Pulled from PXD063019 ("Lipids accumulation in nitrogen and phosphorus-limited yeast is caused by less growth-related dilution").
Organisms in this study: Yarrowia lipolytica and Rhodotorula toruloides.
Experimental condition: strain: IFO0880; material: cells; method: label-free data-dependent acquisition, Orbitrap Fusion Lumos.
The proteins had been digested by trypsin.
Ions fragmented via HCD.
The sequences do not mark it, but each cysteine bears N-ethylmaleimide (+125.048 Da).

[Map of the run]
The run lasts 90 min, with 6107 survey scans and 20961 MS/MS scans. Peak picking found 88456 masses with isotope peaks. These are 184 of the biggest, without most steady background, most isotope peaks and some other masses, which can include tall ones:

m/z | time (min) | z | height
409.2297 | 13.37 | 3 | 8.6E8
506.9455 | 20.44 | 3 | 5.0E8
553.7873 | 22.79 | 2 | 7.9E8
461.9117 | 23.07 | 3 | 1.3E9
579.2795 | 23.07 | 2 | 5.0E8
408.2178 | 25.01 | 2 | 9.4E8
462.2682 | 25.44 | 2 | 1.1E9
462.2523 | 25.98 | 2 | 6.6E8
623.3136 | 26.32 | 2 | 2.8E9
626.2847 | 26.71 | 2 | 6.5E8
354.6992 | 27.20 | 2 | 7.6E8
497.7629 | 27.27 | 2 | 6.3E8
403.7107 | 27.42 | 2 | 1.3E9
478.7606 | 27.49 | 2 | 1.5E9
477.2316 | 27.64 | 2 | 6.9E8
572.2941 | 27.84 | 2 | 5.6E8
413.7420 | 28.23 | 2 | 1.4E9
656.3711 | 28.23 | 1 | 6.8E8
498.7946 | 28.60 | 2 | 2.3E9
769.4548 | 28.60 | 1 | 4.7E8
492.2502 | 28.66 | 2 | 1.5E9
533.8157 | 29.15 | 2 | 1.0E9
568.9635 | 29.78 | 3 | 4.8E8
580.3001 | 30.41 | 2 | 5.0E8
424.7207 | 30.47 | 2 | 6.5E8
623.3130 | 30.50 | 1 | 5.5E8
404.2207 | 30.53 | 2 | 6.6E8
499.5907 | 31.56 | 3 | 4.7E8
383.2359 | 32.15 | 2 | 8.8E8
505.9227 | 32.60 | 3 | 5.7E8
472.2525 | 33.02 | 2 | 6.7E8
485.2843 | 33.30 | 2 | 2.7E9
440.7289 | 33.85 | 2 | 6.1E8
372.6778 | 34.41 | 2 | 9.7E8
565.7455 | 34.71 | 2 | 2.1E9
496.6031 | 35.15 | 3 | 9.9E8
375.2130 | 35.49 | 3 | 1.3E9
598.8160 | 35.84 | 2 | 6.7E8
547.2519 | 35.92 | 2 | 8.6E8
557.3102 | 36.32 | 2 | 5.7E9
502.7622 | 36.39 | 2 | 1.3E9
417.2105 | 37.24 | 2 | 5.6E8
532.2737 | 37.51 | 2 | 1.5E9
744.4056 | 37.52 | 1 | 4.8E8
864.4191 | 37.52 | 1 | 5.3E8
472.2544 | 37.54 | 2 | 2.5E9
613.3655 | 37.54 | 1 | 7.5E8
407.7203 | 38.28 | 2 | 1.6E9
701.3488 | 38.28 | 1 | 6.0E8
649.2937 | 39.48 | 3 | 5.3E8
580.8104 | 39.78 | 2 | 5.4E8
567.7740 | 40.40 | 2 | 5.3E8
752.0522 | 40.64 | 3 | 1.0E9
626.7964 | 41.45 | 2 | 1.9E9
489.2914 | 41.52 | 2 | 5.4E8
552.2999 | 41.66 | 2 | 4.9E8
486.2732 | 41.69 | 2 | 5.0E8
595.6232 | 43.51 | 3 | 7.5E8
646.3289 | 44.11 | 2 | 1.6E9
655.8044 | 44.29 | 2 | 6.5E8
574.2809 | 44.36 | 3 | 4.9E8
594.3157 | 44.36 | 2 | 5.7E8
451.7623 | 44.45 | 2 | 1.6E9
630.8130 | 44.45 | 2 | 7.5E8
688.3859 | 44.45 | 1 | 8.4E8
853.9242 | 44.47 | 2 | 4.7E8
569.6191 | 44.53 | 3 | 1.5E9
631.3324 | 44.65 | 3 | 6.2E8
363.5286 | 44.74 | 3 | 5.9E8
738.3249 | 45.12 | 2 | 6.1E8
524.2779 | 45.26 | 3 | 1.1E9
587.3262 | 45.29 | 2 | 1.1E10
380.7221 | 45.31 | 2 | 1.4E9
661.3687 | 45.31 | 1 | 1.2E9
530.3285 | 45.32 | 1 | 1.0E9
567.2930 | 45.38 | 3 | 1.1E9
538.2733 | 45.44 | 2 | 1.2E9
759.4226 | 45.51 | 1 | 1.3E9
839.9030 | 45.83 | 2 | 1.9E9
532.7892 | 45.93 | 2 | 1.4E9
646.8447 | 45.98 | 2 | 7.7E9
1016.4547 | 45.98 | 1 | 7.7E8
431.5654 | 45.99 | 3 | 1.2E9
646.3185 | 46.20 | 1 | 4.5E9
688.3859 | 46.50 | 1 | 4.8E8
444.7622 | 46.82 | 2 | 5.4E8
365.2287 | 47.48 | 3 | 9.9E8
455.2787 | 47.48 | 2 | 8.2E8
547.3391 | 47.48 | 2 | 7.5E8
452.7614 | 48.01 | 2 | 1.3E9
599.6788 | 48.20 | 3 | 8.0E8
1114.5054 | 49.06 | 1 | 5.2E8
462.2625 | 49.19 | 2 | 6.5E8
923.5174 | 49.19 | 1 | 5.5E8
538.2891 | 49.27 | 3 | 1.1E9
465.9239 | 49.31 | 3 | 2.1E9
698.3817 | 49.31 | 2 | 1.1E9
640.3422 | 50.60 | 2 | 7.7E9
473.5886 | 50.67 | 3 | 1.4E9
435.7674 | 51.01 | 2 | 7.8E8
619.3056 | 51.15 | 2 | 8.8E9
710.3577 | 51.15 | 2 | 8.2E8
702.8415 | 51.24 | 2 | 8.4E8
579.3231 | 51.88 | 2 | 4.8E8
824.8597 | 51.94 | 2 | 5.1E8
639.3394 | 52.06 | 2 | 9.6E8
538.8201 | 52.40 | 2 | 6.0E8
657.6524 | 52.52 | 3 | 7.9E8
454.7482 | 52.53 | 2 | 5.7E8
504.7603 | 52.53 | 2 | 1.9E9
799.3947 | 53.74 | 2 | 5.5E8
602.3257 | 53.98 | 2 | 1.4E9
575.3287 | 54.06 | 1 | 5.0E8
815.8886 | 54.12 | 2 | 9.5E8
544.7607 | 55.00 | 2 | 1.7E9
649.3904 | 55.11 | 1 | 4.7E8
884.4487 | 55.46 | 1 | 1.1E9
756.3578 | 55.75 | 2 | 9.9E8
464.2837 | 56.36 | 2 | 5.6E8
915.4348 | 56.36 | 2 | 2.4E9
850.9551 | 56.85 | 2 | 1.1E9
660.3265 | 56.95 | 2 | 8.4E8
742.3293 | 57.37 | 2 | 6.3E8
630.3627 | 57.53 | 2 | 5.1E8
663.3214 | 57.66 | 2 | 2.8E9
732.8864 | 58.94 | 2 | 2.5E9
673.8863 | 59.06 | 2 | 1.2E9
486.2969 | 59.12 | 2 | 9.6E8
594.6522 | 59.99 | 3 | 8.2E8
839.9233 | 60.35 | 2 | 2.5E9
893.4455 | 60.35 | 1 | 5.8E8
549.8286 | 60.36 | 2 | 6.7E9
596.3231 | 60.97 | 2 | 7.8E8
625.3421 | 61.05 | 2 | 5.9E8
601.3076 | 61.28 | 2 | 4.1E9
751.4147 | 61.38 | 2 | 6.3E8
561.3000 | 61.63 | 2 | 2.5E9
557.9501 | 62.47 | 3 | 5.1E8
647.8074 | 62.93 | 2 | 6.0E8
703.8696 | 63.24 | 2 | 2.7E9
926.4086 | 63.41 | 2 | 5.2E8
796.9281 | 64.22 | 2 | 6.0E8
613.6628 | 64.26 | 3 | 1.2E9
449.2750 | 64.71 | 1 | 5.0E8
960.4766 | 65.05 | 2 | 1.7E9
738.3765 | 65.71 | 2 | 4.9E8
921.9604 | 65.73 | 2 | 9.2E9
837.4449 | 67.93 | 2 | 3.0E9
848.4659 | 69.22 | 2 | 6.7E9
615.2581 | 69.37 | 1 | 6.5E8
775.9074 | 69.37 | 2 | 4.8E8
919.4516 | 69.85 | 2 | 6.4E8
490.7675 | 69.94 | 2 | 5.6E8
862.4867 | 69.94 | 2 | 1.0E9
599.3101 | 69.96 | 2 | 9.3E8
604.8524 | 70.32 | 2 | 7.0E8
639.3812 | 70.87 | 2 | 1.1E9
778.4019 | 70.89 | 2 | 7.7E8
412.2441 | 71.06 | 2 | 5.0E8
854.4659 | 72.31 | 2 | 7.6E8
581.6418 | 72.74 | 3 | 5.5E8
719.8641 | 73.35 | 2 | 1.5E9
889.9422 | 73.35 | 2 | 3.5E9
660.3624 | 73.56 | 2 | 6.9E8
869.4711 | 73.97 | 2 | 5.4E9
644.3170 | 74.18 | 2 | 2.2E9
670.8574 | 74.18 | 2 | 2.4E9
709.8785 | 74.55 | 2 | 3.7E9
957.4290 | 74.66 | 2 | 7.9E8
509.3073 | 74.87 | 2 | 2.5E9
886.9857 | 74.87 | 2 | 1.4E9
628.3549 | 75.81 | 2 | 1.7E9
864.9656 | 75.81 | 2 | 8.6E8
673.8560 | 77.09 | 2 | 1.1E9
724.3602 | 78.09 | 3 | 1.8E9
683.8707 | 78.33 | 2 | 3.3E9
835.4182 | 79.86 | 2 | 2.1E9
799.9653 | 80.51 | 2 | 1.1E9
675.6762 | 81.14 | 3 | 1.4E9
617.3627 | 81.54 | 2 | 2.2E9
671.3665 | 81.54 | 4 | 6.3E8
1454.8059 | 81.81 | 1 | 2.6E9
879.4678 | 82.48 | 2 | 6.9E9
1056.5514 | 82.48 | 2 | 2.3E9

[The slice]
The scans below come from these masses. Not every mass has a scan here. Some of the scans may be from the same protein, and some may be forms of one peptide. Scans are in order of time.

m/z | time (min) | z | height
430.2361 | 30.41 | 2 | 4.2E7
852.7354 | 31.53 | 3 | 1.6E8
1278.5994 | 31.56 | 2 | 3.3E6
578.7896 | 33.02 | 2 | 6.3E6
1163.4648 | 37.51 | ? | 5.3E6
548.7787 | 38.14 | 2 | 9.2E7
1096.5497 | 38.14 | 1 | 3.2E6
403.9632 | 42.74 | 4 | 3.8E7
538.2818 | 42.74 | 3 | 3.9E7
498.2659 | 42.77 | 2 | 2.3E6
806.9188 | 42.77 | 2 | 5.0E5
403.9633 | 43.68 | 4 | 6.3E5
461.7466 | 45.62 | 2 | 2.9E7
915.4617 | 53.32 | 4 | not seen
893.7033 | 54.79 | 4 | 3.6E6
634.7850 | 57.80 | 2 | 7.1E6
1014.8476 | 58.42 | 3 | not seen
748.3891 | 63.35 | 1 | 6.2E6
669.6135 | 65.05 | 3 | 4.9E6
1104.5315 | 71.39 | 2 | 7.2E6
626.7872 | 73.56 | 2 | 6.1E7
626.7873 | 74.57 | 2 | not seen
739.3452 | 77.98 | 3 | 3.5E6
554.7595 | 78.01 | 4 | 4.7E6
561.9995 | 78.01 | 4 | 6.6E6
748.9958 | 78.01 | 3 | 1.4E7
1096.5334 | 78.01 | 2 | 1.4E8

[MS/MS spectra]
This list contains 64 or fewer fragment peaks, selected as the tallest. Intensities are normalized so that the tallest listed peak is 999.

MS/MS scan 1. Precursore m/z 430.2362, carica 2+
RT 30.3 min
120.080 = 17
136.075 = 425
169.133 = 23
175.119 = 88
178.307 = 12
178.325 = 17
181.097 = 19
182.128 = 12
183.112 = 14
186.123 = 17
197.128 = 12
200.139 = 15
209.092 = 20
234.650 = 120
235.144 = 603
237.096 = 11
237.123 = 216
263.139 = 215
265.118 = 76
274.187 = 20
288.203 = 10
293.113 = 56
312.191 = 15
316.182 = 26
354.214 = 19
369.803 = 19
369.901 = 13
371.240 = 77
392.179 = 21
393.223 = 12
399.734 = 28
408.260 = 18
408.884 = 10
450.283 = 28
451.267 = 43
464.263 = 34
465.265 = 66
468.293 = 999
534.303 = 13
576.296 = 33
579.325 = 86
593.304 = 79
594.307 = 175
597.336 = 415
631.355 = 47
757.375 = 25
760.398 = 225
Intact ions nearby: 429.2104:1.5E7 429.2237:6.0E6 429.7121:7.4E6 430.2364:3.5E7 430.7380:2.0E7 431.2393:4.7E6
Assigned peaks: y1 at 175.119 | y2 at 274.187 | y3 at 371.240 | y4 at 468.293 | y4++ at 234.650 | y5 at 597.336 | y6 at 760.398 | b2 at 263.139 | b3 at 392.179 | y3-NH3 at 354.214 | y4-H2O at 450.283 | y4-NH3 at 451.267 | y5-H2O at 579.325 | a2 at 235.144 | int PV-CO at 169.133 | int PV at 197.128 | int YE-CO at 265.118 | int YE at 293.113 | imm Y at 136.075
Interpretation: VYEPPVR
Match confidence: confident

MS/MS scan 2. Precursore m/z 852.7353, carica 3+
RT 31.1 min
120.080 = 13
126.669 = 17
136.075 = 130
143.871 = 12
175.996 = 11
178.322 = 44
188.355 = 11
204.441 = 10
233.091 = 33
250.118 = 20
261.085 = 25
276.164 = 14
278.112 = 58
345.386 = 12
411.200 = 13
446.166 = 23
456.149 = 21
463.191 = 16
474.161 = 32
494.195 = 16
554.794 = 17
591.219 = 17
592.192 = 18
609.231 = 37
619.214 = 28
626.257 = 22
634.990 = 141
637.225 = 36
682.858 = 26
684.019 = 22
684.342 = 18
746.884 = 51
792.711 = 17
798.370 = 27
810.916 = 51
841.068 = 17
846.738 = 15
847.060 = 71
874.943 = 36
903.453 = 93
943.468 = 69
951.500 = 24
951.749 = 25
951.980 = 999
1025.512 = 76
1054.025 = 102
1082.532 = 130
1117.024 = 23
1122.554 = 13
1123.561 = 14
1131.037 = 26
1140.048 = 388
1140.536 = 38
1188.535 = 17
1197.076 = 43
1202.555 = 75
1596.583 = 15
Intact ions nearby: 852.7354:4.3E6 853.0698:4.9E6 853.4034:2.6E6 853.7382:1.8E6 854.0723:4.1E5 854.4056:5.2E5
Assigned peaks: y2 at 276.164 | y9++ at 554.794 | y11++ at 682.858 | y12++ at 746.884 | y13++ at 810.916 | y14++ at 874.943 | y15++ at 903.453 | y16++ at 951.980 | y17++ at 1025.512 | y18++ at 1054.025 | y19++ at 1082.532 | y20++ at 1140.048 | y21++ at 1197.076 | b2 at 278.112 | y16-NH3++ at 943.468 | y20-H2O++ at 1131.037 | b2-NH3 at 261.085 | b6-NH3 at 637.225 | a2 at 250.118 | precursor-H2O+++ at 846.738 | precursor-NH3+++ at 847.060 | int PGQQ at 411.200 | imm F at 120.080 | imm Y at 136.075
Interpretation: YNN[+0.9840]GGFPGQQQQQRPPQQPETR
Match confidence: probable

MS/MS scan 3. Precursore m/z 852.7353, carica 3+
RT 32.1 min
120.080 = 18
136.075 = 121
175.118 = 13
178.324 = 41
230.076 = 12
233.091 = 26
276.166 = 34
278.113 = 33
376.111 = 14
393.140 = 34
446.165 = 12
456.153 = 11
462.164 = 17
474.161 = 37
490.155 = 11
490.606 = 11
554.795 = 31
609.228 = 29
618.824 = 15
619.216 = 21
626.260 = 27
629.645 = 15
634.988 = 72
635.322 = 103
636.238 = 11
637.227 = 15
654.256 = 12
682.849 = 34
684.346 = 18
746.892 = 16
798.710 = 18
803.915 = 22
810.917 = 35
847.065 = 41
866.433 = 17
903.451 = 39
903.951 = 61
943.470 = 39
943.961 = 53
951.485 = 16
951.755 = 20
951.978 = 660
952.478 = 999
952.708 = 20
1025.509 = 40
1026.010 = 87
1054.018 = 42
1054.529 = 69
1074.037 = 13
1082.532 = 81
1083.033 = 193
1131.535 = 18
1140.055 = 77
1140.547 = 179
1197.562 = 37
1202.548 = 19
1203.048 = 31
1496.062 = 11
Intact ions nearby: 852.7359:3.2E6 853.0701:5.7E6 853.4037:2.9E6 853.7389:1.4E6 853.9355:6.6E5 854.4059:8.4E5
Same precursor as scan 2. Shared peaks include that scan's y12++, y13++, y15++, y16++, y17++, y18++, y19++ and y20++.
Assigned peaks: y1 at 175.118 | y2 at 276.166 | y8 at 952.478 | y9++ at 554.795 | y10++ at 618.824 | y11++ at 682.849 | y12++ at 746.892 | y13++ at 810.917 | y15++ at 903.451 | y16++ at 951.978 | y17++ at 1025.509 | y18++ at 1054.018 | y19++ at 1082.532 | y20++ at 1140.055 | b2 at 278.113 | b3 at 393.140 | b6 at 654.256 | y14-NH3++ at 866.433 | y16-NH3++ at 943.470 | y19-NH3++ at 1074.037 | y20-NH3++ at 1131.535 | b3-NH3 at 376.111 | b5-NH3 at 490.155 | b6-H2O at 636.238 | b6-NH3 at 637.227 | a6 at 626.260 | precursor-NH3+++ at 847.065 | int NN[+0.9840] at 230.076 | imm F at 120.080 | imm Y at 136.075 | y15++ iso1 at 903.951 | y17++ iso1 at 1026.010 | y18++ iso1 at 1054.529 | y19++ iso1 at 1083.033
Interpretation: YNN[+0.9840]GGFPGQQQQQRPPQQPETR
Match confidence: confident

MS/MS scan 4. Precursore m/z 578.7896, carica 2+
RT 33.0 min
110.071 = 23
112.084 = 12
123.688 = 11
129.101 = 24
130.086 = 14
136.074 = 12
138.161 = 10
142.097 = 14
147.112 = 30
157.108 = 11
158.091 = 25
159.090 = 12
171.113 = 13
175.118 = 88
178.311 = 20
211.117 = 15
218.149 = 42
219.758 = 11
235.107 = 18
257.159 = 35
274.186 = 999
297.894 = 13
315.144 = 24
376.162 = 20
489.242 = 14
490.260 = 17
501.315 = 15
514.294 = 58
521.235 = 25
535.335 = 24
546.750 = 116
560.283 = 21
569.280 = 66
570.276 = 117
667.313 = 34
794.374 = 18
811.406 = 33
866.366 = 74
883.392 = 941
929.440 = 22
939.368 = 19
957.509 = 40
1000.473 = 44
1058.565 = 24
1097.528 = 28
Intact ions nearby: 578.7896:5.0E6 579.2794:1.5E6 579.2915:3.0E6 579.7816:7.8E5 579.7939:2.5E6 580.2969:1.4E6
Assigned peaks: y1 at 175.118 | y2 at 274.186 | y4 at 490.260 | y7 at 929.440 | y8 at 1000.473 | b5 at 667.313 | b7 at 883.392 | y1-H2O at 157.108 | y1-NH3 at 158.091 | y2-NH3 at 257.159 | b2-NH3 at 211.117 | b7-NH3 at 866.366 | precursor-NH3++ at 570.276 | int AY at 235.107 | imm Y at 136.074
Interpretation: RAYFETDVR
Match confidence: confident

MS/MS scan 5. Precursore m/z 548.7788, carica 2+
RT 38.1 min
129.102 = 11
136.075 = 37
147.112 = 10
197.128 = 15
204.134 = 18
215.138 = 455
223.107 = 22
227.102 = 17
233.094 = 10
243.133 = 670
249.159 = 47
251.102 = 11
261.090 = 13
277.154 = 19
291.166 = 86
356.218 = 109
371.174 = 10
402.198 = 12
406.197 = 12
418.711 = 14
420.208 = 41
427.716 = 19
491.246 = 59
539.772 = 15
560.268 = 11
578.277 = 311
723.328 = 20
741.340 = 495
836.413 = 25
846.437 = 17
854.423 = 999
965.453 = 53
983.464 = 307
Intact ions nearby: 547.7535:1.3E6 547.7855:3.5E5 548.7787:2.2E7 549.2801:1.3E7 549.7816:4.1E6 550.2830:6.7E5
Assigned peaks: y1 at 147.112 | y2 at 204.134 | y3 at 291.166 | y4 at 420.208 | y5 at 491.246 | y6 at 578.277 | y7 at 741.340 | y7++ at 371.174 | y8 at 854.423 | y8++ at 427.716 | y9 at 983.464 | b2 at 243.133 | b3 at 356.218 | y1-H2O at 129.102 | y4-H2O at 402.198 | y6-H2O at 560.268 | y7-H2O at 723.328 | y8-H2O at 836.413 | y8-H2O++ at 418.711 | y9-H2O at 965.453 | a2 at 215.138 | precursor-H2O++ at 539.772 | int YS-CO at 223.107 | int LY-CO at 249.159 | int YS at 251.102 | int LY at 277.154 | int ELY at 406.197 | imm Y at 136.075
Interpretation: IELYSAESGK
Match confidence: confident

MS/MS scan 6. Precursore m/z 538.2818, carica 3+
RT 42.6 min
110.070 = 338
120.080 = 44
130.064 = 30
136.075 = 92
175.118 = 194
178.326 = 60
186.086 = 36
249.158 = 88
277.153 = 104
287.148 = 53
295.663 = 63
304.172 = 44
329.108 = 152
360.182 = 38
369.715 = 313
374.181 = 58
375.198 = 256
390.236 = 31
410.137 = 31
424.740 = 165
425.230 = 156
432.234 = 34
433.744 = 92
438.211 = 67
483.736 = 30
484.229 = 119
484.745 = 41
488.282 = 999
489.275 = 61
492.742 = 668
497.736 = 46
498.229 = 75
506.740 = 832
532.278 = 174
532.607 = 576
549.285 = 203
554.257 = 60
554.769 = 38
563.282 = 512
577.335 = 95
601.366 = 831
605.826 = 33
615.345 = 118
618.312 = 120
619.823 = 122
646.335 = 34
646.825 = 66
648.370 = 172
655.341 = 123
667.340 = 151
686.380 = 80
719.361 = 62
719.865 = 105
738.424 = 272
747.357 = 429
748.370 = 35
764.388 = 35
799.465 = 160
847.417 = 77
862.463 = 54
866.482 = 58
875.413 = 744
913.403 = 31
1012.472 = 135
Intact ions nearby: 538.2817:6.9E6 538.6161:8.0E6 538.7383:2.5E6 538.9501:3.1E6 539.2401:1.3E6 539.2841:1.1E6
Assigned peaks: y1 at 175.118 | y3 at 375.198 | y4 at 488.282 | y5 at 601.366 | y6 at 738.424 | y6++ at 369.715 | y7 at 866.482 | y7++ at 433.744 | b3 at 432.234 | b4 at 618.312 | b5 at 747.357 | b5++ at 374.181 | b6 at 875.413 | b6++ at 438.211 | b7 at 1012.472 | b7++ at 506.740 | b8++ at 563.282 | b9++ at 619.823 | b10++ at 655.341 | b11++ at 719.865 | y7-H2O++ at 424.740 | y7-NH3++ at 425.230 | b2-NH3 at 287.148 | b7-H2O++ at 497.736 | b7-NH3++ at 498.229 | b8-NH3++ at 554.769 | b10-H2O++ at 646.335 | b10-NH3++ at 646.825 | a5 at 719.361 | a6 at 847.417 | precursor-H2O+++ at 532.278 | precursor-NH3+++ at 532.607 | imm H at 110.070 | imm F at 120.080
Interpretation: FRQWEQHLIAER
Match confidence: confident
Likely co-fragmented peptide: IYLAPSGVQK, 2+, precursor 538.31. Ions: b2 at 277.153 | b3 at 390.236 | y6 at 615.345 | y7 at 686.380 | y8 at 799.465

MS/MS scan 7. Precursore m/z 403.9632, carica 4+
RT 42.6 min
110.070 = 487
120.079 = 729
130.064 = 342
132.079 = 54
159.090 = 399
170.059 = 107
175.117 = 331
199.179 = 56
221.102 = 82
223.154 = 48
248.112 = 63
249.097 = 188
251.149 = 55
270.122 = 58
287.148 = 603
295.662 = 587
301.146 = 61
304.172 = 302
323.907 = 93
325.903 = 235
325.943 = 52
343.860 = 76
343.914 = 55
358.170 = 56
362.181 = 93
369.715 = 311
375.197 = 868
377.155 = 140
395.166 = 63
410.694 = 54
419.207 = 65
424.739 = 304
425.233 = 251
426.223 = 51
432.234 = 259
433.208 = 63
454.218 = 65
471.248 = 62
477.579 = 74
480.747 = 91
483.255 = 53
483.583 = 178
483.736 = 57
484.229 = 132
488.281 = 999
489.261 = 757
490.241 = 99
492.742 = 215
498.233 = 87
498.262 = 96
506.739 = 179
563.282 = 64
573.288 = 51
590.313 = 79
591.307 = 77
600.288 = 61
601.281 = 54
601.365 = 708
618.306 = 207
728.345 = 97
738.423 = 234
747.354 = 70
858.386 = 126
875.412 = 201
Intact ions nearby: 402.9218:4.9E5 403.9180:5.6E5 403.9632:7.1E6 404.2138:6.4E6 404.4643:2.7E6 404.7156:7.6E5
The same neutral mass as scan 6, at another charge and at about the same time. Shared peaks include that scan's b7++, b8++, y1, y3, y4, y5, y6 and y6++.
Assigned peaks: y1 at 175.117 | y3 at 375.197 | y4 at 488.281 | y5 at 601.365 | y6 at 738.423 | y6++ at 369.715 | y8++ at 498.262 | y9++ at 591.307 | y11+++ at 489.261 | b2 at 304.172 | b3 at 432.234 | b4 at 618.306 | b5 at 747.354 | b6 at 875.412 | b7++ at 506.739 | b8++ at 563.282 | y3-NH3 at 358.170 | y7-H2O++ at 424.739 | y7-NH3++ at 425.233 | b2-NH3 at 287.148 | b4-NH3 at 601.281 | b4-NH3++ at 301.146 | b6-NH3 at 858.386 | a4 at 590.313 | int HL-CO at 223.154 | int HL at 251.149 | int EQH-H2O at 377.155 | int EQH at 395.166 | int RQWE at 600.288 | imm H at 110.070 | imm F at 120.079 | imm W at 159.090
Interpretation: FRQWEQHLIAER
Match confidence: confident

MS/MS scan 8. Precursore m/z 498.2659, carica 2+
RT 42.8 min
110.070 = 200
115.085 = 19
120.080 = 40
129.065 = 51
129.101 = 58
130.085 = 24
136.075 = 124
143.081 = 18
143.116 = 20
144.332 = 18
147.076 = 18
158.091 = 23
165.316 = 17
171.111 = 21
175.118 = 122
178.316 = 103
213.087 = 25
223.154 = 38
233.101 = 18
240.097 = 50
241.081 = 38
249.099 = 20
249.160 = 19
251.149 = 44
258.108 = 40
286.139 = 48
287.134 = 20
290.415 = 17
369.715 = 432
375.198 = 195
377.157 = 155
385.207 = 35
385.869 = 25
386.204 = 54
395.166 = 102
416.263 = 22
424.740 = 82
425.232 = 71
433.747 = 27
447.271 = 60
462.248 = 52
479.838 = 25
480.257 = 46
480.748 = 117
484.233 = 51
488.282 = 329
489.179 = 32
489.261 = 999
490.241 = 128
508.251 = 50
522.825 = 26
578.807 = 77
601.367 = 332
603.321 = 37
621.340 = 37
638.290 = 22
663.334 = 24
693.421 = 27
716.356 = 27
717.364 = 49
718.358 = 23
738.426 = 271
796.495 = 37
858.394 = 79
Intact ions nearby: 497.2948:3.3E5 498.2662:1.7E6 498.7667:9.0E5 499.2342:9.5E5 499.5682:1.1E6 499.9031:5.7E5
Relative to scan 6, this peptide measures about 617.31 Da lighter. Shared peaks include that scan's y1, y3, y4, y5, y6, y6++ and y7++. Shifted by that mass: that scan's b6 to 258.108 (b2 here), b7 to 395.166 (b3 here).
Assigned peaks: y1 at 175.118 | y3 at 375.198 | y4 at 488.282 | y5 at 601.367 | y6 at 738.426 | y6++ at 369.715 | y7++ at 433.747 | b2 at 258.108 | b3 at 395.166 | b4 at 508.251 | b5 at 621.340 | y1-NH3 at 158.091 | y2-NH3 at 287.134 | y7-H2O++ at 424.740 | y7-NH3++ at 425.232 | b2-H2O at 240.097 | b2-NH3 at 241.081 | b3-H2O at 377.157 | b4-H2O at 490.241 | b5-H2O at 603.321 | a4 at 480.257 | precursor-H2O++ at 489.261 | int HL-CO at 223.154 | int HL at 251.149 | imm H at 110.070
Interpretation: EQHLIAER
Match confidence: confident

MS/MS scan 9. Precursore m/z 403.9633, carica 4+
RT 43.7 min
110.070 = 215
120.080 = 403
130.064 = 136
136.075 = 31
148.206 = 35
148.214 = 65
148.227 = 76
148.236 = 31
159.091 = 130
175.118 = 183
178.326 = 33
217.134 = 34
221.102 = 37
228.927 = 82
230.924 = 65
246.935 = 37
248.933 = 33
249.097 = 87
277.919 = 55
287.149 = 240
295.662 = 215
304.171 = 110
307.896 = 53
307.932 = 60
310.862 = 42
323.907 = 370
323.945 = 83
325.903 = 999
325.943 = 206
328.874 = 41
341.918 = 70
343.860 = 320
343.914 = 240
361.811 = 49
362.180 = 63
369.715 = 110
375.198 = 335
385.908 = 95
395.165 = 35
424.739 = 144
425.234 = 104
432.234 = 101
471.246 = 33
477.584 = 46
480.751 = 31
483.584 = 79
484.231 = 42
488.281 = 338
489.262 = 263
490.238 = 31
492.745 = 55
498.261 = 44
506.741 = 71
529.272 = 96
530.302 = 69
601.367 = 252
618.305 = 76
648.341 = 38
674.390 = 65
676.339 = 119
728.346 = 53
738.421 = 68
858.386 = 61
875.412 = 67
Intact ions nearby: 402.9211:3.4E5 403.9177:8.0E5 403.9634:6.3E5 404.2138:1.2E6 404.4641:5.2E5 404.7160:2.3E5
Same precursor as scan 7. The peaks in common include that scan's y1, y3, y4, y5, y6, y6++, y8++ and y11+++.
Assigned peaks: y1 at 175.118 | y3 at 375.198 | y4 at 488.281 | y5 at 601.367 | y6 at 738.421 | y6++ at 369.715 | y8++ at 498.261 | y11+++ at 489.262 | b2 at 304.171 | b3 at 432.234 | b4 at 618.305 | b6 at 875.412 | b7++ at 506.741 | y7-H2O++ at 424.739 | y7-NH3++ at 425.234 | b2-NH3 at 287.149 | b6-NH3 at 858.386 | int EQH at 395.165 | int RQW at 471.246 | imm H at 110.070 | imm F at 120.080 | imm W at 159.091
Interpretation: FRQWEQHLIAER
Match confidence: confident

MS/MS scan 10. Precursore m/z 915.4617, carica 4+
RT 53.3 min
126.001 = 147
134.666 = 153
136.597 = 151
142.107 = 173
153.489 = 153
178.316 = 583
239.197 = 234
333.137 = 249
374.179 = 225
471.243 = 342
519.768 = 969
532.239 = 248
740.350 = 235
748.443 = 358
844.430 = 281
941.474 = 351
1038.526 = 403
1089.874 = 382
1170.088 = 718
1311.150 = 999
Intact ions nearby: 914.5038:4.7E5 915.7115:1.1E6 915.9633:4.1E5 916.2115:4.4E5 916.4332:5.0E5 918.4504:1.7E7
Assigned peaks: y5 at 532.239 | y8 at 844.430 | y9 at 941.474 | y9++ at 471.243 | y10 at 1038.526 | y10++ at 519.768 | y32+++ at 1089.874 | b22++ at 1170.088 | b25++ at 1311.150
Interpretation: VYEPPVRQPAASSAPFVRPSSDPNAPPPSKPPTMS
Match confidence: possible

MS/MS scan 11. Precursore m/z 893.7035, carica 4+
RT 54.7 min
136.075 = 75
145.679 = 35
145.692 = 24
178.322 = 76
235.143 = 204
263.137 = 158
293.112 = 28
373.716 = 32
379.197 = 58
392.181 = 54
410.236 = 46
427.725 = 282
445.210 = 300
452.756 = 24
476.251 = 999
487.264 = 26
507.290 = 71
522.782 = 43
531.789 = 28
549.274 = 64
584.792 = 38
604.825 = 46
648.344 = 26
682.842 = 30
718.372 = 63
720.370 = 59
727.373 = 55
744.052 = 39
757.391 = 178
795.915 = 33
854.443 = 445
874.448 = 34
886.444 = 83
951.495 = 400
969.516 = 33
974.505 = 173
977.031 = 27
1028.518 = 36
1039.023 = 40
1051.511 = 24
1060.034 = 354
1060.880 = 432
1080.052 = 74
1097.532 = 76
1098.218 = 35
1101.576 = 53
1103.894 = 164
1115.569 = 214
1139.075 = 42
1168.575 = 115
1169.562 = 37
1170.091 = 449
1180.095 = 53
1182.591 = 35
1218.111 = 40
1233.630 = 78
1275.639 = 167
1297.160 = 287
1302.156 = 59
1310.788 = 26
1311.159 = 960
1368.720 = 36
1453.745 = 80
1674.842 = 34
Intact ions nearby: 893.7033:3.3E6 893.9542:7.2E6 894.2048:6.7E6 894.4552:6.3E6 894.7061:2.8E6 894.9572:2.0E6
Assigned peaks: y4 at 445.210 | y7 at 757.391 | y7++ at 379.197 | y8 at 854.443 | y8++ at 427.725 | y9 at 951.495 | y9++ at 476.251 | y12 at 1233.630 | y20++ at 1060.034 | y22++ at 1139.075 | y23++ at 1182.591 | y24++ at 1218.111 | y26++ at 1302.156 | y30+++ at 1028.518 | y31+++ at 1060.880 | y31++++ at 795.915 | y32+++ at 1103.894 | b2 at 263.137 | b3 at 392.181 | b8 at 969.516 | b11++ at 604.825 | b12++ at 648.344 | b14 at 1453.745 | b14++ at 727.373 | b18++ at 977.031 | b22++ at 1170.091 | b24++ at 1275.639 | b25++ at 1311.159 | b25+++ at 874.448 | y20-NH3++ at 1051.511 | b13-H2O++ at 682.842 | b14-H2O++ at 718.372 | a2 at 235.143 | int YE at 293.112 | int PPPSK at 507.290 | imm Y at 136.075
Interpretation: VYEPPVRQPAASSAPFVRPSSDPNAPPPSKPPTM
Match confidence: probable

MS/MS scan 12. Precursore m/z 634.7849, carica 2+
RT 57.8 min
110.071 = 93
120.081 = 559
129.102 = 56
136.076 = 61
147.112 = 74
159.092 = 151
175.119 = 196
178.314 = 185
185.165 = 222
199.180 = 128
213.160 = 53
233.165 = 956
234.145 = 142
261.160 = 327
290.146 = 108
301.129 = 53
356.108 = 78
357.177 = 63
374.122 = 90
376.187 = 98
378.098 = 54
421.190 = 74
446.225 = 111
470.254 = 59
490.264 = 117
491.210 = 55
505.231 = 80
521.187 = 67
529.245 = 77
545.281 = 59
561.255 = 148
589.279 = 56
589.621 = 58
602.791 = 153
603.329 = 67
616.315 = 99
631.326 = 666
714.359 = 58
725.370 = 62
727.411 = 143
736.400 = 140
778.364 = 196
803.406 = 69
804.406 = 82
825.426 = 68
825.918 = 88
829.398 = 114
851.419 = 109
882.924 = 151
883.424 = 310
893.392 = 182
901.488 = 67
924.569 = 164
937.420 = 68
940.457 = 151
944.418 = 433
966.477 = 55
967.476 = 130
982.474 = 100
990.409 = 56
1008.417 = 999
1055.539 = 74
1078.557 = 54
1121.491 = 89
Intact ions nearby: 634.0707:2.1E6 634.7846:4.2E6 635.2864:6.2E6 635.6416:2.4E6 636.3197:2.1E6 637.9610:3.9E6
Assigned peaks: y1 at 175.119 | y2 at 290.146 | y3 at 421.190 | y5 at 631.326 | y6 at 778.364 | y7 at 893.392 | y8 at 1008.417 | y9 at 1121.491 | y9++ at 561.255 | b2 at 261.160 | b3 at 376.187 | b4 at 491.210 | y6-CH4SO at 714.359 | y8-CH4SO at 944.418 | y8-H2O at 990.409 | a2 at 233.165 | precursor-CH4SO++ at 602.791 | int DDM[+15.9949] at 378.098 | imm F at 120.081
Interpretation: FLDDM[+15.9949]PLMDR
Match confidence: confident

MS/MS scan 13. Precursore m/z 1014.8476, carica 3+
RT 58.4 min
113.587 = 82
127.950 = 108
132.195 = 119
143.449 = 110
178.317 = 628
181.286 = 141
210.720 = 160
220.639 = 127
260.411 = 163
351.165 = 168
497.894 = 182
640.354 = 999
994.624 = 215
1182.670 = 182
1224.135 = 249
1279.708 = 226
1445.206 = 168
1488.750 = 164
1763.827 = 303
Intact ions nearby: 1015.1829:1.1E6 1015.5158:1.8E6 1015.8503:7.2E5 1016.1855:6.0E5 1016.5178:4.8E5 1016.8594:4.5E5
Assigned peaks: y12 at 1279.708 | y12++ at 640.354 | y23++ at 1224.135 | b4 at 351.165 | b18 at 1763.827
Interpretation: [-17.0265]-QPAASSAPFVRPSSDPNAPPPSKPPTMSLK
Match confidence: possible

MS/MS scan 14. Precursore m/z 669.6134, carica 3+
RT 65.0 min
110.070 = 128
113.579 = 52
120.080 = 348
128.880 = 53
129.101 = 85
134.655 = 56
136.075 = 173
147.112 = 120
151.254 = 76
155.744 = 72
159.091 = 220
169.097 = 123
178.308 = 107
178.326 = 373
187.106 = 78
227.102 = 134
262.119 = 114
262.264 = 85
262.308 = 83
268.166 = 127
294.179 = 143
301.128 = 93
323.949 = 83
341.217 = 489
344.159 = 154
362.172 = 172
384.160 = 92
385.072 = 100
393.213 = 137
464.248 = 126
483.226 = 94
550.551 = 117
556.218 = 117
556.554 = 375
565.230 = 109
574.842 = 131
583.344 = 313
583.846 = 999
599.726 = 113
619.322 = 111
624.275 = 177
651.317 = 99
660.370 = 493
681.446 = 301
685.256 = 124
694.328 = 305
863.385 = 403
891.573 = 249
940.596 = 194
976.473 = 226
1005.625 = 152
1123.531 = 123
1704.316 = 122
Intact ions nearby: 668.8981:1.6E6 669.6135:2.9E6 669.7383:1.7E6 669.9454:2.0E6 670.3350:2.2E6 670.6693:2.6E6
Assigned peaks: none
Interpretation: none found

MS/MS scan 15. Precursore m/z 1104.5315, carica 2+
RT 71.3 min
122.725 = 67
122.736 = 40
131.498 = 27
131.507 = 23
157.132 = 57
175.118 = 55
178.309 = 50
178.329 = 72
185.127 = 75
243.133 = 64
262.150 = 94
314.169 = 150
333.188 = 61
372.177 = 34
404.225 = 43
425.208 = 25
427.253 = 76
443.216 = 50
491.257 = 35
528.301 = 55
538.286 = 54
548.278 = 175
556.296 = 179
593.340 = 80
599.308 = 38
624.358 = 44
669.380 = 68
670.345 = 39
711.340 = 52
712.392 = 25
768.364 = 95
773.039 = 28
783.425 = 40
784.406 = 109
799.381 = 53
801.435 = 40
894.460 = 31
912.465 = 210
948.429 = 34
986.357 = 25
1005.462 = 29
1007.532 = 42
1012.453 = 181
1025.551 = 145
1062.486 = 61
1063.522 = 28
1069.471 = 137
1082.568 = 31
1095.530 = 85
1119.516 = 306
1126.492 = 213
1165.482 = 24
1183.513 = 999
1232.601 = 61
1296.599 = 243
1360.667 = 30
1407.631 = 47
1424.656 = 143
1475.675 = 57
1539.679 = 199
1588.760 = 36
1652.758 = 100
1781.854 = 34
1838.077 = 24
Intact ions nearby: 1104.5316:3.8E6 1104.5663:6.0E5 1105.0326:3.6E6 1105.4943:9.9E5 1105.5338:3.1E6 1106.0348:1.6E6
Assigned peaks: y1 at 175.118 | y2 at 262.150 | y3 at 333.188 | y4 at 404.225 | y5 at 491.257 | y6 at 548.278 | y7 at 711.340 | y8 at 768.364 | y10 at 1012.453 | y11 at 1069.471 | y12 at 1126.492 | y13 at 1183.513 | y14 at 1296.599 | y15 at 1424.656 | y16 at 1539.679 | y17 at 1652.758 | b2 at 185.127 | b3 at 314.169 | b4 at 427.253 | b5 at 556.296 | b6 at 669.380 | b7 at 784.406 | b8 at 912.465 | b9 at 1025.551 | b10 at 1082.568 | y13-CH4SO at 1119.516 | y14-CH4SO at 1232.601 | y15-NH3 at 1407.631 | y16-CH4SO at 1475.675 | y17-CH4SO at 1588.760 | b5-H2O at 538.286 | b8-H2O at 894.460 | b9-H2O at 1007.532 | a2 at 157.132 | a5 at 528.301 | precursor-H2O++ at 1095.530 | int LE at 243.133 | int ELE at 372.177
Interpretation: ALELELDQIGGGPM[+15.9949]GYGSAASR
Match confidence: confident

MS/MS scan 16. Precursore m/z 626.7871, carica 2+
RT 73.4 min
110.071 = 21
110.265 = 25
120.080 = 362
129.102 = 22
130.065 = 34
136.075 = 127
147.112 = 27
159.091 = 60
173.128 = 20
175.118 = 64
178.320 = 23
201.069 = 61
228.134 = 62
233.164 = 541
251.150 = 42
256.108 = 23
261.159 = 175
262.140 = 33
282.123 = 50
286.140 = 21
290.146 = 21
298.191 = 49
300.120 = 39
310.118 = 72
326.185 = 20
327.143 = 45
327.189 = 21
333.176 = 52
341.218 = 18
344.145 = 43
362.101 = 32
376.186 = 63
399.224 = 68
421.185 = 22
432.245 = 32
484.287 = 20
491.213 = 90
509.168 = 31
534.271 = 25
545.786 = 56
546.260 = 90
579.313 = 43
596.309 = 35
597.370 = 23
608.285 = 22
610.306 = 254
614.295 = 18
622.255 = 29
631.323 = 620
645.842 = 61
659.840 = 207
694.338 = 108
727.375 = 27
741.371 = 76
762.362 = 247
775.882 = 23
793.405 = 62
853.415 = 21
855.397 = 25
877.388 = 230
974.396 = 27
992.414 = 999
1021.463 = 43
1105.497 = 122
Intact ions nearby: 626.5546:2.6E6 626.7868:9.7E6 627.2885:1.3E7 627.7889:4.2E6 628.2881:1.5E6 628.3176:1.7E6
Relative to scan 12, the neutral mass is about 16.00 Da lighter. The peaks in common include that scan's b2, b3, b4, y1, y2, y3 and y5. Moved by the same mass: that scan's y6 to 762.362, y7 to 877.388, y8 to 992.414, y9 to 1105.497.
Assigned peaks: y1 at 175.118 | y2 at 290.146 | y3 at 421.185 | y4 at 534.271 | y5 at 631.323 | y6 at 762.362 | y7 at 877.388 | y8 at 992.414 | y9 at 1105.497 | b2 at 261.159 | b3 at 376.186 | b4 at 491.213 | b5 at 622.255 | y5-NH3 at 614.295 | y8-H2O at 974.396 | a2 at 233.164 | int LDD at 344.145 | int DDM at 362.101 | imm F at 120.080
Interpretation: FLDDMPLMDR
Match confidence: confident
Likely co-fragmented peptide: IRVDLPGHSDEVYCVDFVADK, 4+, precursor 626.30. Ions: y1 at 147.112 | y2 at 262.140 | y3 at 333.176 | y4 at 432.245 | b4 at 484.287 | y5 at 579.313 | b5 at 597.370 | y6 at 694.338 | y7 at 793.405 | y8 at 1021.463

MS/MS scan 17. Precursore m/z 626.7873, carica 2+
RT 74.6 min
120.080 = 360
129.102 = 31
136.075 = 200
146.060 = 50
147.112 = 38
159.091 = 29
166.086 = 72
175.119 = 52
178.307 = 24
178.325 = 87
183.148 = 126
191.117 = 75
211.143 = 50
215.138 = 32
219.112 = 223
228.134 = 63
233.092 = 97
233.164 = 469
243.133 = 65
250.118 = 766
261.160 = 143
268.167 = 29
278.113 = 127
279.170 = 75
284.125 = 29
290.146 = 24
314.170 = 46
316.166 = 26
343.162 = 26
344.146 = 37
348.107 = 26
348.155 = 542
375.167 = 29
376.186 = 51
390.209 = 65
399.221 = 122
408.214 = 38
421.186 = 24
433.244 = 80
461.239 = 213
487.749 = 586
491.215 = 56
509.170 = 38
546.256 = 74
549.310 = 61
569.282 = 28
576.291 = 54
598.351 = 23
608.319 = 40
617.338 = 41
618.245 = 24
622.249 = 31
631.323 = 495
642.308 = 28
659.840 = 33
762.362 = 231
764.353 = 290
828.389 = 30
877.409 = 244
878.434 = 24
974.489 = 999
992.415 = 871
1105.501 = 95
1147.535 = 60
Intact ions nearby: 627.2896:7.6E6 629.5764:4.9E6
The same precursor as scan 16. Shared peaks include that scan's b5, y1, y2, y3, y5, y6, y8 and y9.
Assigned peaks: y1 at 175.119 | y2 at 290.146 | y3 at 421.186 | y5 at 631.323 | y5++ at 316.166 | y6 at 762.362 | y8 at 992.415 | y9 at 1105.501 | b2 at 261.160 | b3 at 376.186 | b4 at 491.215 | b5 at 622.249 | a2 at 233.164 | int LDD at 344.146 | imm F at 120.080
Interpretation: FLDDMPLMDR
Match confidence: confident

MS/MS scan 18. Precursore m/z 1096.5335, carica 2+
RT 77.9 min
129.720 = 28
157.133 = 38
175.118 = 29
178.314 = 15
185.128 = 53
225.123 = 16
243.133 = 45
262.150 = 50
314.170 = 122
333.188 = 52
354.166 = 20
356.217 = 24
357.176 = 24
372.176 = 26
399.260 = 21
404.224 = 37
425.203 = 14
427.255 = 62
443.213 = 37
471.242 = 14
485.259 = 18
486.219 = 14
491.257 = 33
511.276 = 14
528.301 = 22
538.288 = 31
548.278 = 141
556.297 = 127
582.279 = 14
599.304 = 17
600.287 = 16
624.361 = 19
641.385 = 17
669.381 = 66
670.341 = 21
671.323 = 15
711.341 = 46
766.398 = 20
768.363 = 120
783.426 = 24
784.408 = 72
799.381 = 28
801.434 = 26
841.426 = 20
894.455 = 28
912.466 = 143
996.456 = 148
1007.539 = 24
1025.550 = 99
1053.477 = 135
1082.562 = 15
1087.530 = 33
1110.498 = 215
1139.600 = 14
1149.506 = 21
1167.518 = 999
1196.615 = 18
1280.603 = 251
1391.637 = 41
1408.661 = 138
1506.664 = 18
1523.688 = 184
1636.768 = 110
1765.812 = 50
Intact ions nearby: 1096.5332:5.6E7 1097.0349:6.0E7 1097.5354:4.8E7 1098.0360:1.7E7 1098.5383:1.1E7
Compared with scan 15, the neutral mass is about 16.00 Da lighter. Shared peaks include scan 15's y1, y2, y3, y4, y5, y6, y7 and y8. Moved by the same mass: that scan's y10 to 996.456, y11 to 1053.477, y12 to 1110.498, y13 to 1167.518, y14 to 1280.603.
Assigned peaks: y1 at 175.118 | y2 at 262.150 | y3 at 333.188 | y4 at 404.224 | y5 at 491.257 | y6 at 548.278 | y7 at 711.341 | y8 at 768.363 | y10 at 996.456 | y11 at 1053.477 | y12 at 1110.498 | y13 at 1167.518 | y14 at 1280.603 | y15 at 1408.661 | y16 at 1523.688 | y17 at 1636.768 | y18 at 1765.812 | b2 at 185.128 | b3 at 314.170 | b4 at 427.255 | b5 at 556.297 | b6 at 669.381 | b7 at 784.408 | b8 at 912.466 | b9 at 1025.550 | b10 at 1082.562 | b11 at 1139.600 | b12 at 1196.615 | y13-H2O at 1149.506 | y15-NH3 at 1391.637 | y16-NH3 at 1506.664 | b5-H2O at 538.288 | b7-H2O at 766.398 | b8-H2O at 894.455 | b9-H2O at 1007.539 | a2 at 157.133 | a4 at 399.260 | a5 at 528.301 | a6 at 641.385 | precursor-H2O++ at 1087.530 | int LE-H2O at 225.123 | int LE at 243.133 | int ELE-H2O at 354.166 | int LEL at 356.217 | int LDQ at 357.176 | int ELE at 372.176 | int LELD at 471.242 | int LELE at 485.259 | int ELDQ at 486.219
Interpretation: ALELELDQIGGGPMGYGSAASR
Match confidence: confident

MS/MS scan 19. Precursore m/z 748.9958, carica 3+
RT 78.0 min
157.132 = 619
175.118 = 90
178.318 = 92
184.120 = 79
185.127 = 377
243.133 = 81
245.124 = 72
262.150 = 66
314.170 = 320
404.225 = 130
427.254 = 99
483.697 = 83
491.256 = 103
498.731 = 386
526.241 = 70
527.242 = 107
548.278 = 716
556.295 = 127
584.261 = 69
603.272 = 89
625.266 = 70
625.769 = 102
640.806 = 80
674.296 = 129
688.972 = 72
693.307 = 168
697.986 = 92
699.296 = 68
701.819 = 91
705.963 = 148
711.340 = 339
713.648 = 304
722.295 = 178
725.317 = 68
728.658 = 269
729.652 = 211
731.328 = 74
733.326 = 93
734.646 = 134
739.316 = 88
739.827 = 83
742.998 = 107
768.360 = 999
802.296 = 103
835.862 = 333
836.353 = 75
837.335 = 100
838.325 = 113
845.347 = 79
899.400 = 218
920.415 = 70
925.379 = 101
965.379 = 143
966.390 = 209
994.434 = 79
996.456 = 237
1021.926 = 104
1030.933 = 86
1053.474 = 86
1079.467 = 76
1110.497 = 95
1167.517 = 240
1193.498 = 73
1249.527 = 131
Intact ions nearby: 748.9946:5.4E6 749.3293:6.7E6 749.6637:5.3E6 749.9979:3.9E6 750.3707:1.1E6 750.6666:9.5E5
Compared with scan 18, this peptide measures about 52.91 Da heavier. The peaks in common include scan 18's y5, y6, y7, y8, y10, y11, y12 and y13. Shifted by that mass: that scan's b8 to 965.379, b12 to 1249.527.
Assigned peaks: y1 at 175.118 | y2 at 262.150 | y4 at 404.225 | y5 at 491.256 | y6 at 548.278 | y7 at 711.340 | y8 at 768.360 | y9 at 899.400 | y10 at 996.456 | y10++ at 498.731 | y11 at 1053.474 | y11++ at 527.242 | y12 at 1110.497 | y13 at 1167.517 | y13++ at 584.261 | y14++ at 640.806 | y17++ at 845.347 | y20++ at 1030.933 | y21+++ at 725.317 | b2 at 185.127 | b3 at 314.170 | b4 at 427.254 | b5 at 556.295 | b8 at 965.379 | b12 at 1249.527 | y2-NH3 at 245.124 | y20-H2O++ at 1021.926 | a2 at 157.132 | precursor-H2O+++ at 742.998 | int LE at 243.133
Interpretation: ALELELDQIGGGPMGYGSAASR plus an iron(III) ion in place of three protons (+52.911 Da), site not determined
Match confidence: probable

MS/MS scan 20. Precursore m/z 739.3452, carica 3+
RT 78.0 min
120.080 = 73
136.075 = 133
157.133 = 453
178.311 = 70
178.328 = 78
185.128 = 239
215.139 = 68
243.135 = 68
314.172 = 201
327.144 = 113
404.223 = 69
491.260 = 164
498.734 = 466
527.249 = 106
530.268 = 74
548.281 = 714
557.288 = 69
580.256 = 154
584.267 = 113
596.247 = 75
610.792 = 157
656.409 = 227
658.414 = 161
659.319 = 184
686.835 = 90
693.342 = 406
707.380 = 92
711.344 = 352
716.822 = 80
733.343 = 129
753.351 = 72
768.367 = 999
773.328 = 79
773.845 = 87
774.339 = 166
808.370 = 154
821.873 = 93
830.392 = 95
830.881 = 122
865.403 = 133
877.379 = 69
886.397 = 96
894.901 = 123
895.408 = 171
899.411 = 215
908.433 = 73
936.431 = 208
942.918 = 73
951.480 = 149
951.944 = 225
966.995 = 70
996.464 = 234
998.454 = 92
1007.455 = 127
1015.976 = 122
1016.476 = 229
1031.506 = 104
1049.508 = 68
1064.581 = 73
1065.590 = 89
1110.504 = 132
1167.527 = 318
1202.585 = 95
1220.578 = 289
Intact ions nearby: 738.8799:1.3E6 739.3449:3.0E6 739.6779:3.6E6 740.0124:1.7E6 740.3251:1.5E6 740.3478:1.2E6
Relative to scan 18, the neutral mass is about 23.96 Da heavier. Shared peaks include scan 18's y4, y5, y6, y7, y8, y10, y12 and y13. Moved by the same mass: scan 18's b7 to 808.370, b8 to 936.431, b9 to 1049.508, b12 to 1220.578.
Assigned peaks: y4 at 404.223 | y5 at 491.260 | y6 at 548.281 | y7 at 711.344 | y8 at 768.367 | y9 at 899.411 | y10 at 996.464 | y10++ at 498.734 | y11++ at 527.249 | y12 at 1110.504 | y13 at 1167.527 | y13++ at 584.267 | y16++ at 774.339 | y17++ at 830.881 | y19++ at 951.944 | b2 at 185.128 | b3 at 314.172 | b7 at 808.370 | b8 at 936.431 | b9 at 1049.508 | b12 at 1220.578 | y6-H2O at 530.268 | y7-H2O at 693.342 | y17-H2O++ at 821.873 | y18-H2O++ at 886.397 | y20-H2O++ at 1007.455 | b9-H2O at 1031.506 | b12-H2O at 1202.585 | a2 at 157.133 | a8 at 908.433 | precursor-H2O+++ at 733.343 | int LE-CO at 215.139 | int LE at 243.135 | imm Y at 136.075
Interpretation: ALELELDQIGGGPMGYGSAASR with an aluminium ion in place of three protons (+23.958 Da) (unlocalised)
Match confidence: probable

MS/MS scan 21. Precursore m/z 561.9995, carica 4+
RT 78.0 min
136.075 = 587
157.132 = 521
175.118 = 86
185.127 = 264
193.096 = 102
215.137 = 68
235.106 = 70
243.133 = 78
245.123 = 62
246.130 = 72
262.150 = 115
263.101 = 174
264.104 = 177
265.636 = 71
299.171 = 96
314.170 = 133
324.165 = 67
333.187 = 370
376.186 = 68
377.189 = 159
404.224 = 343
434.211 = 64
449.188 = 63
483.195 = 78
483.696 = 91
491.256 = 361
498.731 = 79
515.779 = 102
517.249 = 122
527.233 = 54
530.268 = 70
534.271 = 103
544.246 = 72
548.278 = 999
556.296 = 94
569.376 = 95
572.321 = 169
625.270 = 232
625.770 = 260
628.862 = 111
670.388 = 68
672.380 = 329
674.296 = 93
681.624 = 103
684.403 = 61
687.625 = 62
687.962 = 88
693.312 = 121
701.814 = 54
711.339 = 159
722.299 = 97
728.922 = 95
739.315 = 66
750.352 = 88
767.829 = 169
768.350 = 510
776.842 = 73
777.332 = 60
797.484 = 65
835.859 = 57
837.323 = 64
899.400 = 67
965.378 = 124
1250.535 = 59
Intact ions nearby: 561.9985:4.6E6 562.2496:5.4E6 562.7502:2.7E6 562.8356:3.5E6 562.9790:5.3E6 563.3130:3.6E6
Same neutral mass as scan 19, in a different charge state and at about the same time. Recurring here: scan 19's y4, y5, y6, y7, y8, y9, y10++ and y11++.
Assigned peaks: y1 at 175.118 | y2 at 262.150 | y3 at 333.187 | y4 at 404.224 | y5 at 491.256 | y5++ at 246.130 | y6 at 548.278 | y7 at 711.339 | y8 at 768.350 | y9 at 899.400 | y10++ at 498.731 | y11++ at 527.233 | b2 at 185.127 | b3 at 314.170 | b5 at 556.296 | b7 at 837.323 | b8 at 965.378 | y2-NH3 at 245.123 | y6-H2O at 530.268 | y6-H2O++ at 265.636 | y8-H2O at 750.352 | a2 at 157.132 | int LE-CO at 215.137 | int LE at 243.133 | int QIG at 299.171 | imm Y at 136.075
Interpretation: ALELELDQIGGGPMGYGSAASR with an iron(III) ion in place of three protons (+52.911 Da) (unlocalised)
Match confidence: probable

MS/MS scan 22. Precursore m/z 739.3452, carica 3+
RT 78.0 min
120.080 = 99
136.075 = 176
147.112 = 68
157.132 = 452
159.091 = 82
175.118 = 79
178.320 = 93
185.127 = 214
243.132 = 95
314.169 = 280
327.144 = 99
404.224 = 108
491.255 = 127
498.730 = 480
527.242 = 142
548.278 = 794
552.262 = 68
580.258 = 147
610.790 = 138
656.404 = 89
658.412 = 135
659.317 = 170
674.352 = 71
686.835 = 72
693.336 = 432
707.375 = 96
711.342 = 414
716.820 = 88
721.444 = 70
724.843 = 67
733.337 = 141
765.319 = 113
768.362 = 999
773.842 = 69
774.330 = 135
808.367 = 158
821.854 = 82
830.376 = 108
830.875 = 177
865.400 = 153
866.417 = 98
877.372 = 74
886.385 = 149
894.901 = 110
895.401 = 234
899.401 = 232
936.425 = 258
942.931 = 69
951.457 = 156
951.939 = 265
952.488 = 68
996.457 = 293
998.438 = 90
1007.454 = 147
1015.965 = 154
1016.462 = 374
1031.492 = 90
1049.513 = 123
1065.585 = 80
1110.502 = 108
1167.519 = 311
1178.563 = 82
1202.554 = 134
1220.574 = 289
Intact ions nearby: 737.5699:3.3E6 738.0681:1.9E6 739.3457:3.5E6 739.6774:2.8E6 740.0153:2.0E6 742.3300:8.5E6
Same precursor as scan 20 and at about the same time. Recurring here: that scan's y10, y10++, y11++, y12, y13, y16++, y17++ and y19++.
Assigned peaks: y1 at 175.118 | y4 at 404.224 | y5 at 491.255 | y6 at 548.278 | y7 at 711.342 | y8 at 768.362 | y9 at 899.401 | y10 at 996.457 | y10++ at 498.730 | y11++ at 527.242 | y12 at 1110.502 | y13 at 1167.519 | y16++ at 774.330 | y17++ at 830.875 | y18++ at 895.401 | y19++ at 951.939 | y20++ at 1016.462 | b2 at 185.127 | b3 at 314.169 | b7 at 808.367 | b8 at 936.425 | b9 at 1049.513 | b12 at 1220.574 | y7-H2O at 693.336 | y16-H2O++ at 765.319 | y17-H2O++ at 821.854 | y18-H2O++ at 886.385 | y19-H2O++ at 942.931 | y20-H2O++ at 1007.454 | b9-H2O at 1031.492 | b12-H2O at 1202.554 | a2 at 157.132 | precursor-H2O+++ at 733.337 | int LE at 243.132 | imm Y at 136.075
Interpretation: ALELELDQIGGGPMGYGSAASR plus an aluminium ion in place of three protons (+23.958 Da), site not determined
Match confidence: probable

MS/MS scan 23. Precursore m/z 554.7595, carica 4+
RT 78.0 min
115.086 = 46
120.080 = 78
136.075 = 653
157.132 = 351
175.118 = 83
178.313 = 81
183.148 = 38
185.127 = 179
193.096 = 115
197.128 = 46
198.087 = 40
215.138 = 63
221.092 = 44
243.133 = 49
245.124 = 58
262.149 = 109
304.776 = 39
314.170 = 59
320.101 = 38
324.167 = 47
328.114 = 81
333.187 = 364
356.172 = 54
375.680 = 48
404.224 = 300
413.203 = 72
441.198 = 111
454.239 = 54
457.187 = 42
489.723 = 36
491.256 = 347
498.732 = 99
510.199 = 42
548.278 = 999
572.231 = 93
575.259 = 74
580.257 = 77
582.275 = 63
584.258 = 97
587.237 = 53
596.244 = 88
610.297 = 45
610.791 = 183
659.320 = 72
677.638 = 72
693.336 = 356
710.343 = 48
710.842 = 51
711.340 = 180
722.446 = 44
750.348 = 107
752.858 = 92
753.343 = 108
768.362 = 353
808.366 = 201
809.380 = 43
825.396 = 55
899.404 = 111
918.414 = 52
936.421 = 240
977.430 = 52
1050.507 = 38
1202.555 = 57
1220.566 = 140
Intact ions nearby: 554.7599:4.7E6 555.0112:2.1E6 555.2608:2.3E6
The same neutral mass as scan 20, in a different charge state and at about the same time. A modification may sit on another residue here, which would move the fragments between the two sites. Recurring here: that scan's y4, y5, y6, y7, y8, y9, y10++ and y13++.
Assigned peaks: y1 at 175.118 | y2 at 262.149 | y3 at 333.187 | y4 at 404.224 | y5 at 491.256 | y6 at 548.278 | y7 at 711.340 | y7++ at 356.172 | y8 at 768.362 | y9 at 899.404 | y10++ at 498.732 | y13++ at 584.258 | b2 at 185.127 | b3 at 314.170 | b5 at 580.257 | b6 at 693.336 | b7 at 808.366 | b8 at 936.421 | b12 at 1220.566 | y2-NH3 at 245.124 | y8-H2O at 750.348 | y8-H2O++ at 375.680 | y9-H2O++ at 441.198 | y10-H2O++ at 489.723 | y13-H2O++ at 575.259 | y16-H2O++ at 753.343 | b8-H2O at 918.414 | b12-H2O at 1202.555 | a2 at 157.132 | int GY-CO at 193.096 | int LE-CO at 215.138 | int GY at 221.092 | int LE at 243.133 | imm Y at 136.075
Interpretation: ALELELDQIGGGPMGYGSAASR + an aluminium ion in place of three protons (+23.958 Da) (site open)
Match confidence: probable

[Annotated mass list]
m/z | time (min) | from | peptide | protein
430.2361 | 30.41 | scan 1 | VYEPPVR | Eukaryotic peptide chain release factor GTP-binding subunit (A0A2T0A2M1)
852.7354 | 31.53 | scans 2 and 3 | YNN[+0.9840]GGFPGQQQQQRPPQQPETR | Eukaryotic peptide chain release factor GTP-binding subunit (A0A2T0A2M1)
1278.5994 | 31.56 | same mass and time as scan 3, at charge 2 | YNN[+0.9840]GGFPGQQQQQRPPQQPETR | Eukaryotic peptide chain release factor GTP-binding subunit (A0A2T0A2M1)
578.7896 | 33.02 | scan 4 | RAYFETDVR | Eukaryotic peptide chain release factor GTP-binding subunit (A0A2T0A2M1)
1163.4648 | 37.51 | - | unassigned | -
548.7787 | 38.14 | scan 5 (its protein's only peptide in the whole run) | IELYSAESGK | FGENESH: predicted gene_6.95 protein (A0A0K3CFI4) (rests on one peptide)
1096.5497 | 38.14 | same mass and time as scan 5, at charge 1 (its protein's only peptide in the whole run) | IELYSAESGK | FGENESH: predicted gene_6.95 protein (A0A0K3CFI4) (rests on one peptide)
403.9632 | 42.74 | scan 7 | FRQWEQHLIAER | RHTO0S24e01178g1_1 (A0A061BML1)
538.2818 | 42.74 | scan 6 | FRQWEQHLIAER | RHTO0S24e01178g1_1 (A0A061BML1)
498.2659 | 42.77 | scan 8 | EQHLIAER | RHTO0S24e01178g1_1 (A0A061BML1)
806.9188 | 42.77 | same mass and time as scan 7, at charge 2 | FRQWEQHLIAER | RHTO0S24e01178g1_1 (A0A061BML1)
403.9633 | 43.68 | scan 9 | FRQWEQHLIAER | RHTO0S24e01178g1_1 (A0A061BML1)
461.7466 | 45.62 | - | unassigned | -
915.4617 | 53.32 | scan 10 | VYEPPVRQPAASSAPFVRPSSDPNAPPPSKPPTMS (uncertain) | Eukaryotic peptide chain release factor GTP-binding subunit (A0A2T0A2M1), if the peptide is right
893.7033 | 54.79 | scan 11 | VYEPPVRQPAASSAPFVRPSSDPNAPPPSKPPTM | Eukaryotic peptide chain release factor GTP-binding subunit (A0A2T0A2M1)
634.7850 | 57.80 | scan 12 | FLDDM[+15.9949]PLMDR | Eukaryotic peptide chain release factor GTP-binding subunit (A0A2T0A2M1)
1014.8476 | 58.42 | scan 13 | [-17.0265]-QPAASSAPFVRPSSDPNAPPPSKPPTMSLK (uncertain) | Eukaryotic peptide chain release factor GTP-binding subunit (A0A2T0A2M1), if the peptide is right
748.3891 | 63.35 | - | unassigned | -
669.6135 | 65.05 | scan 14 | unassigned | -
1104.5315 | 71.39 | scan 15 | ALELELDQIGGGPM[+15.9949]GYGSAASR | RHTO0S24e01178g1_1 (A0A061BML1)
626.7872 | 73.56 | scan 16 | FLDDMPLMDR | Eukaryotic peptide chain release factor GTP-binding subunit (A0A2T0A2M1)
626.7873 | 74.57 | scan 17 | FLDDMPLMDR | Eukaryotic peptide chain release factor GTP-binding subunit (A0A2T0A2M1)
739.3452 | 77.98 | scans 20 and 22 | ALELELDQIGGGPMGYGSAASR with an aluminium ion in place of three protons (+23.958 Da); the site is not settled | RHTO0S24e01178g1_1 (A0A061BML1)
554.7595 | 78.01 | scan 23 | ALELELDQIGGGPMGYGSAASR and an aluminium ion in place of three protons (+23.958 Da), position not fixed by the fragments | RHTO0S24e01178g1_1 (A0A061BML1)
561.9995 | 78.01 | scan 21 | ALELELDQIGGGPMGYGSAASR plus an iron(III) ion in place of three protons (+52.911 Da), site not determined | RHTO0S24e01178g1_1 (A0A061BML1)
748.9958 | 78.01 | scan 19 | ALELELDQIGGGPMGYGSAASR, carrying an iron(III) ion in place of three protons (+52.911 Da) at an undetermined site | RHTO0S24e01178g1_1 (A0A061BML1)
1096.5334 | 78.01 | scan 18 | ALELELDQIGGGPMGYGSAASR | RHTO0S24e01178g1_1 (A0A061BML1)

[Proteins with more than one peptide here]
- Scans 1, 2, 3, 4, 11, 12, 16 and 17: 5 peptides of Eukaryotic peptide chain release factor GTP-binding subunit (AAT19DRAFT_9598, A0A2T0A2M1). These scans cover residues 91-146, 352-360 and 497-506 of its 724 residues. Scans 10 and 13 may belong here too.
- Scans 6, 7, 8, 9, 15, 18, 19, 20, 21, 22 and 23: 3 peptides of RHTO0S24e01178g1_1 (RHTO0S_24e01178g, A0A061BML1). These scans cover residues 331-342 and 358-379 of its 385 residues.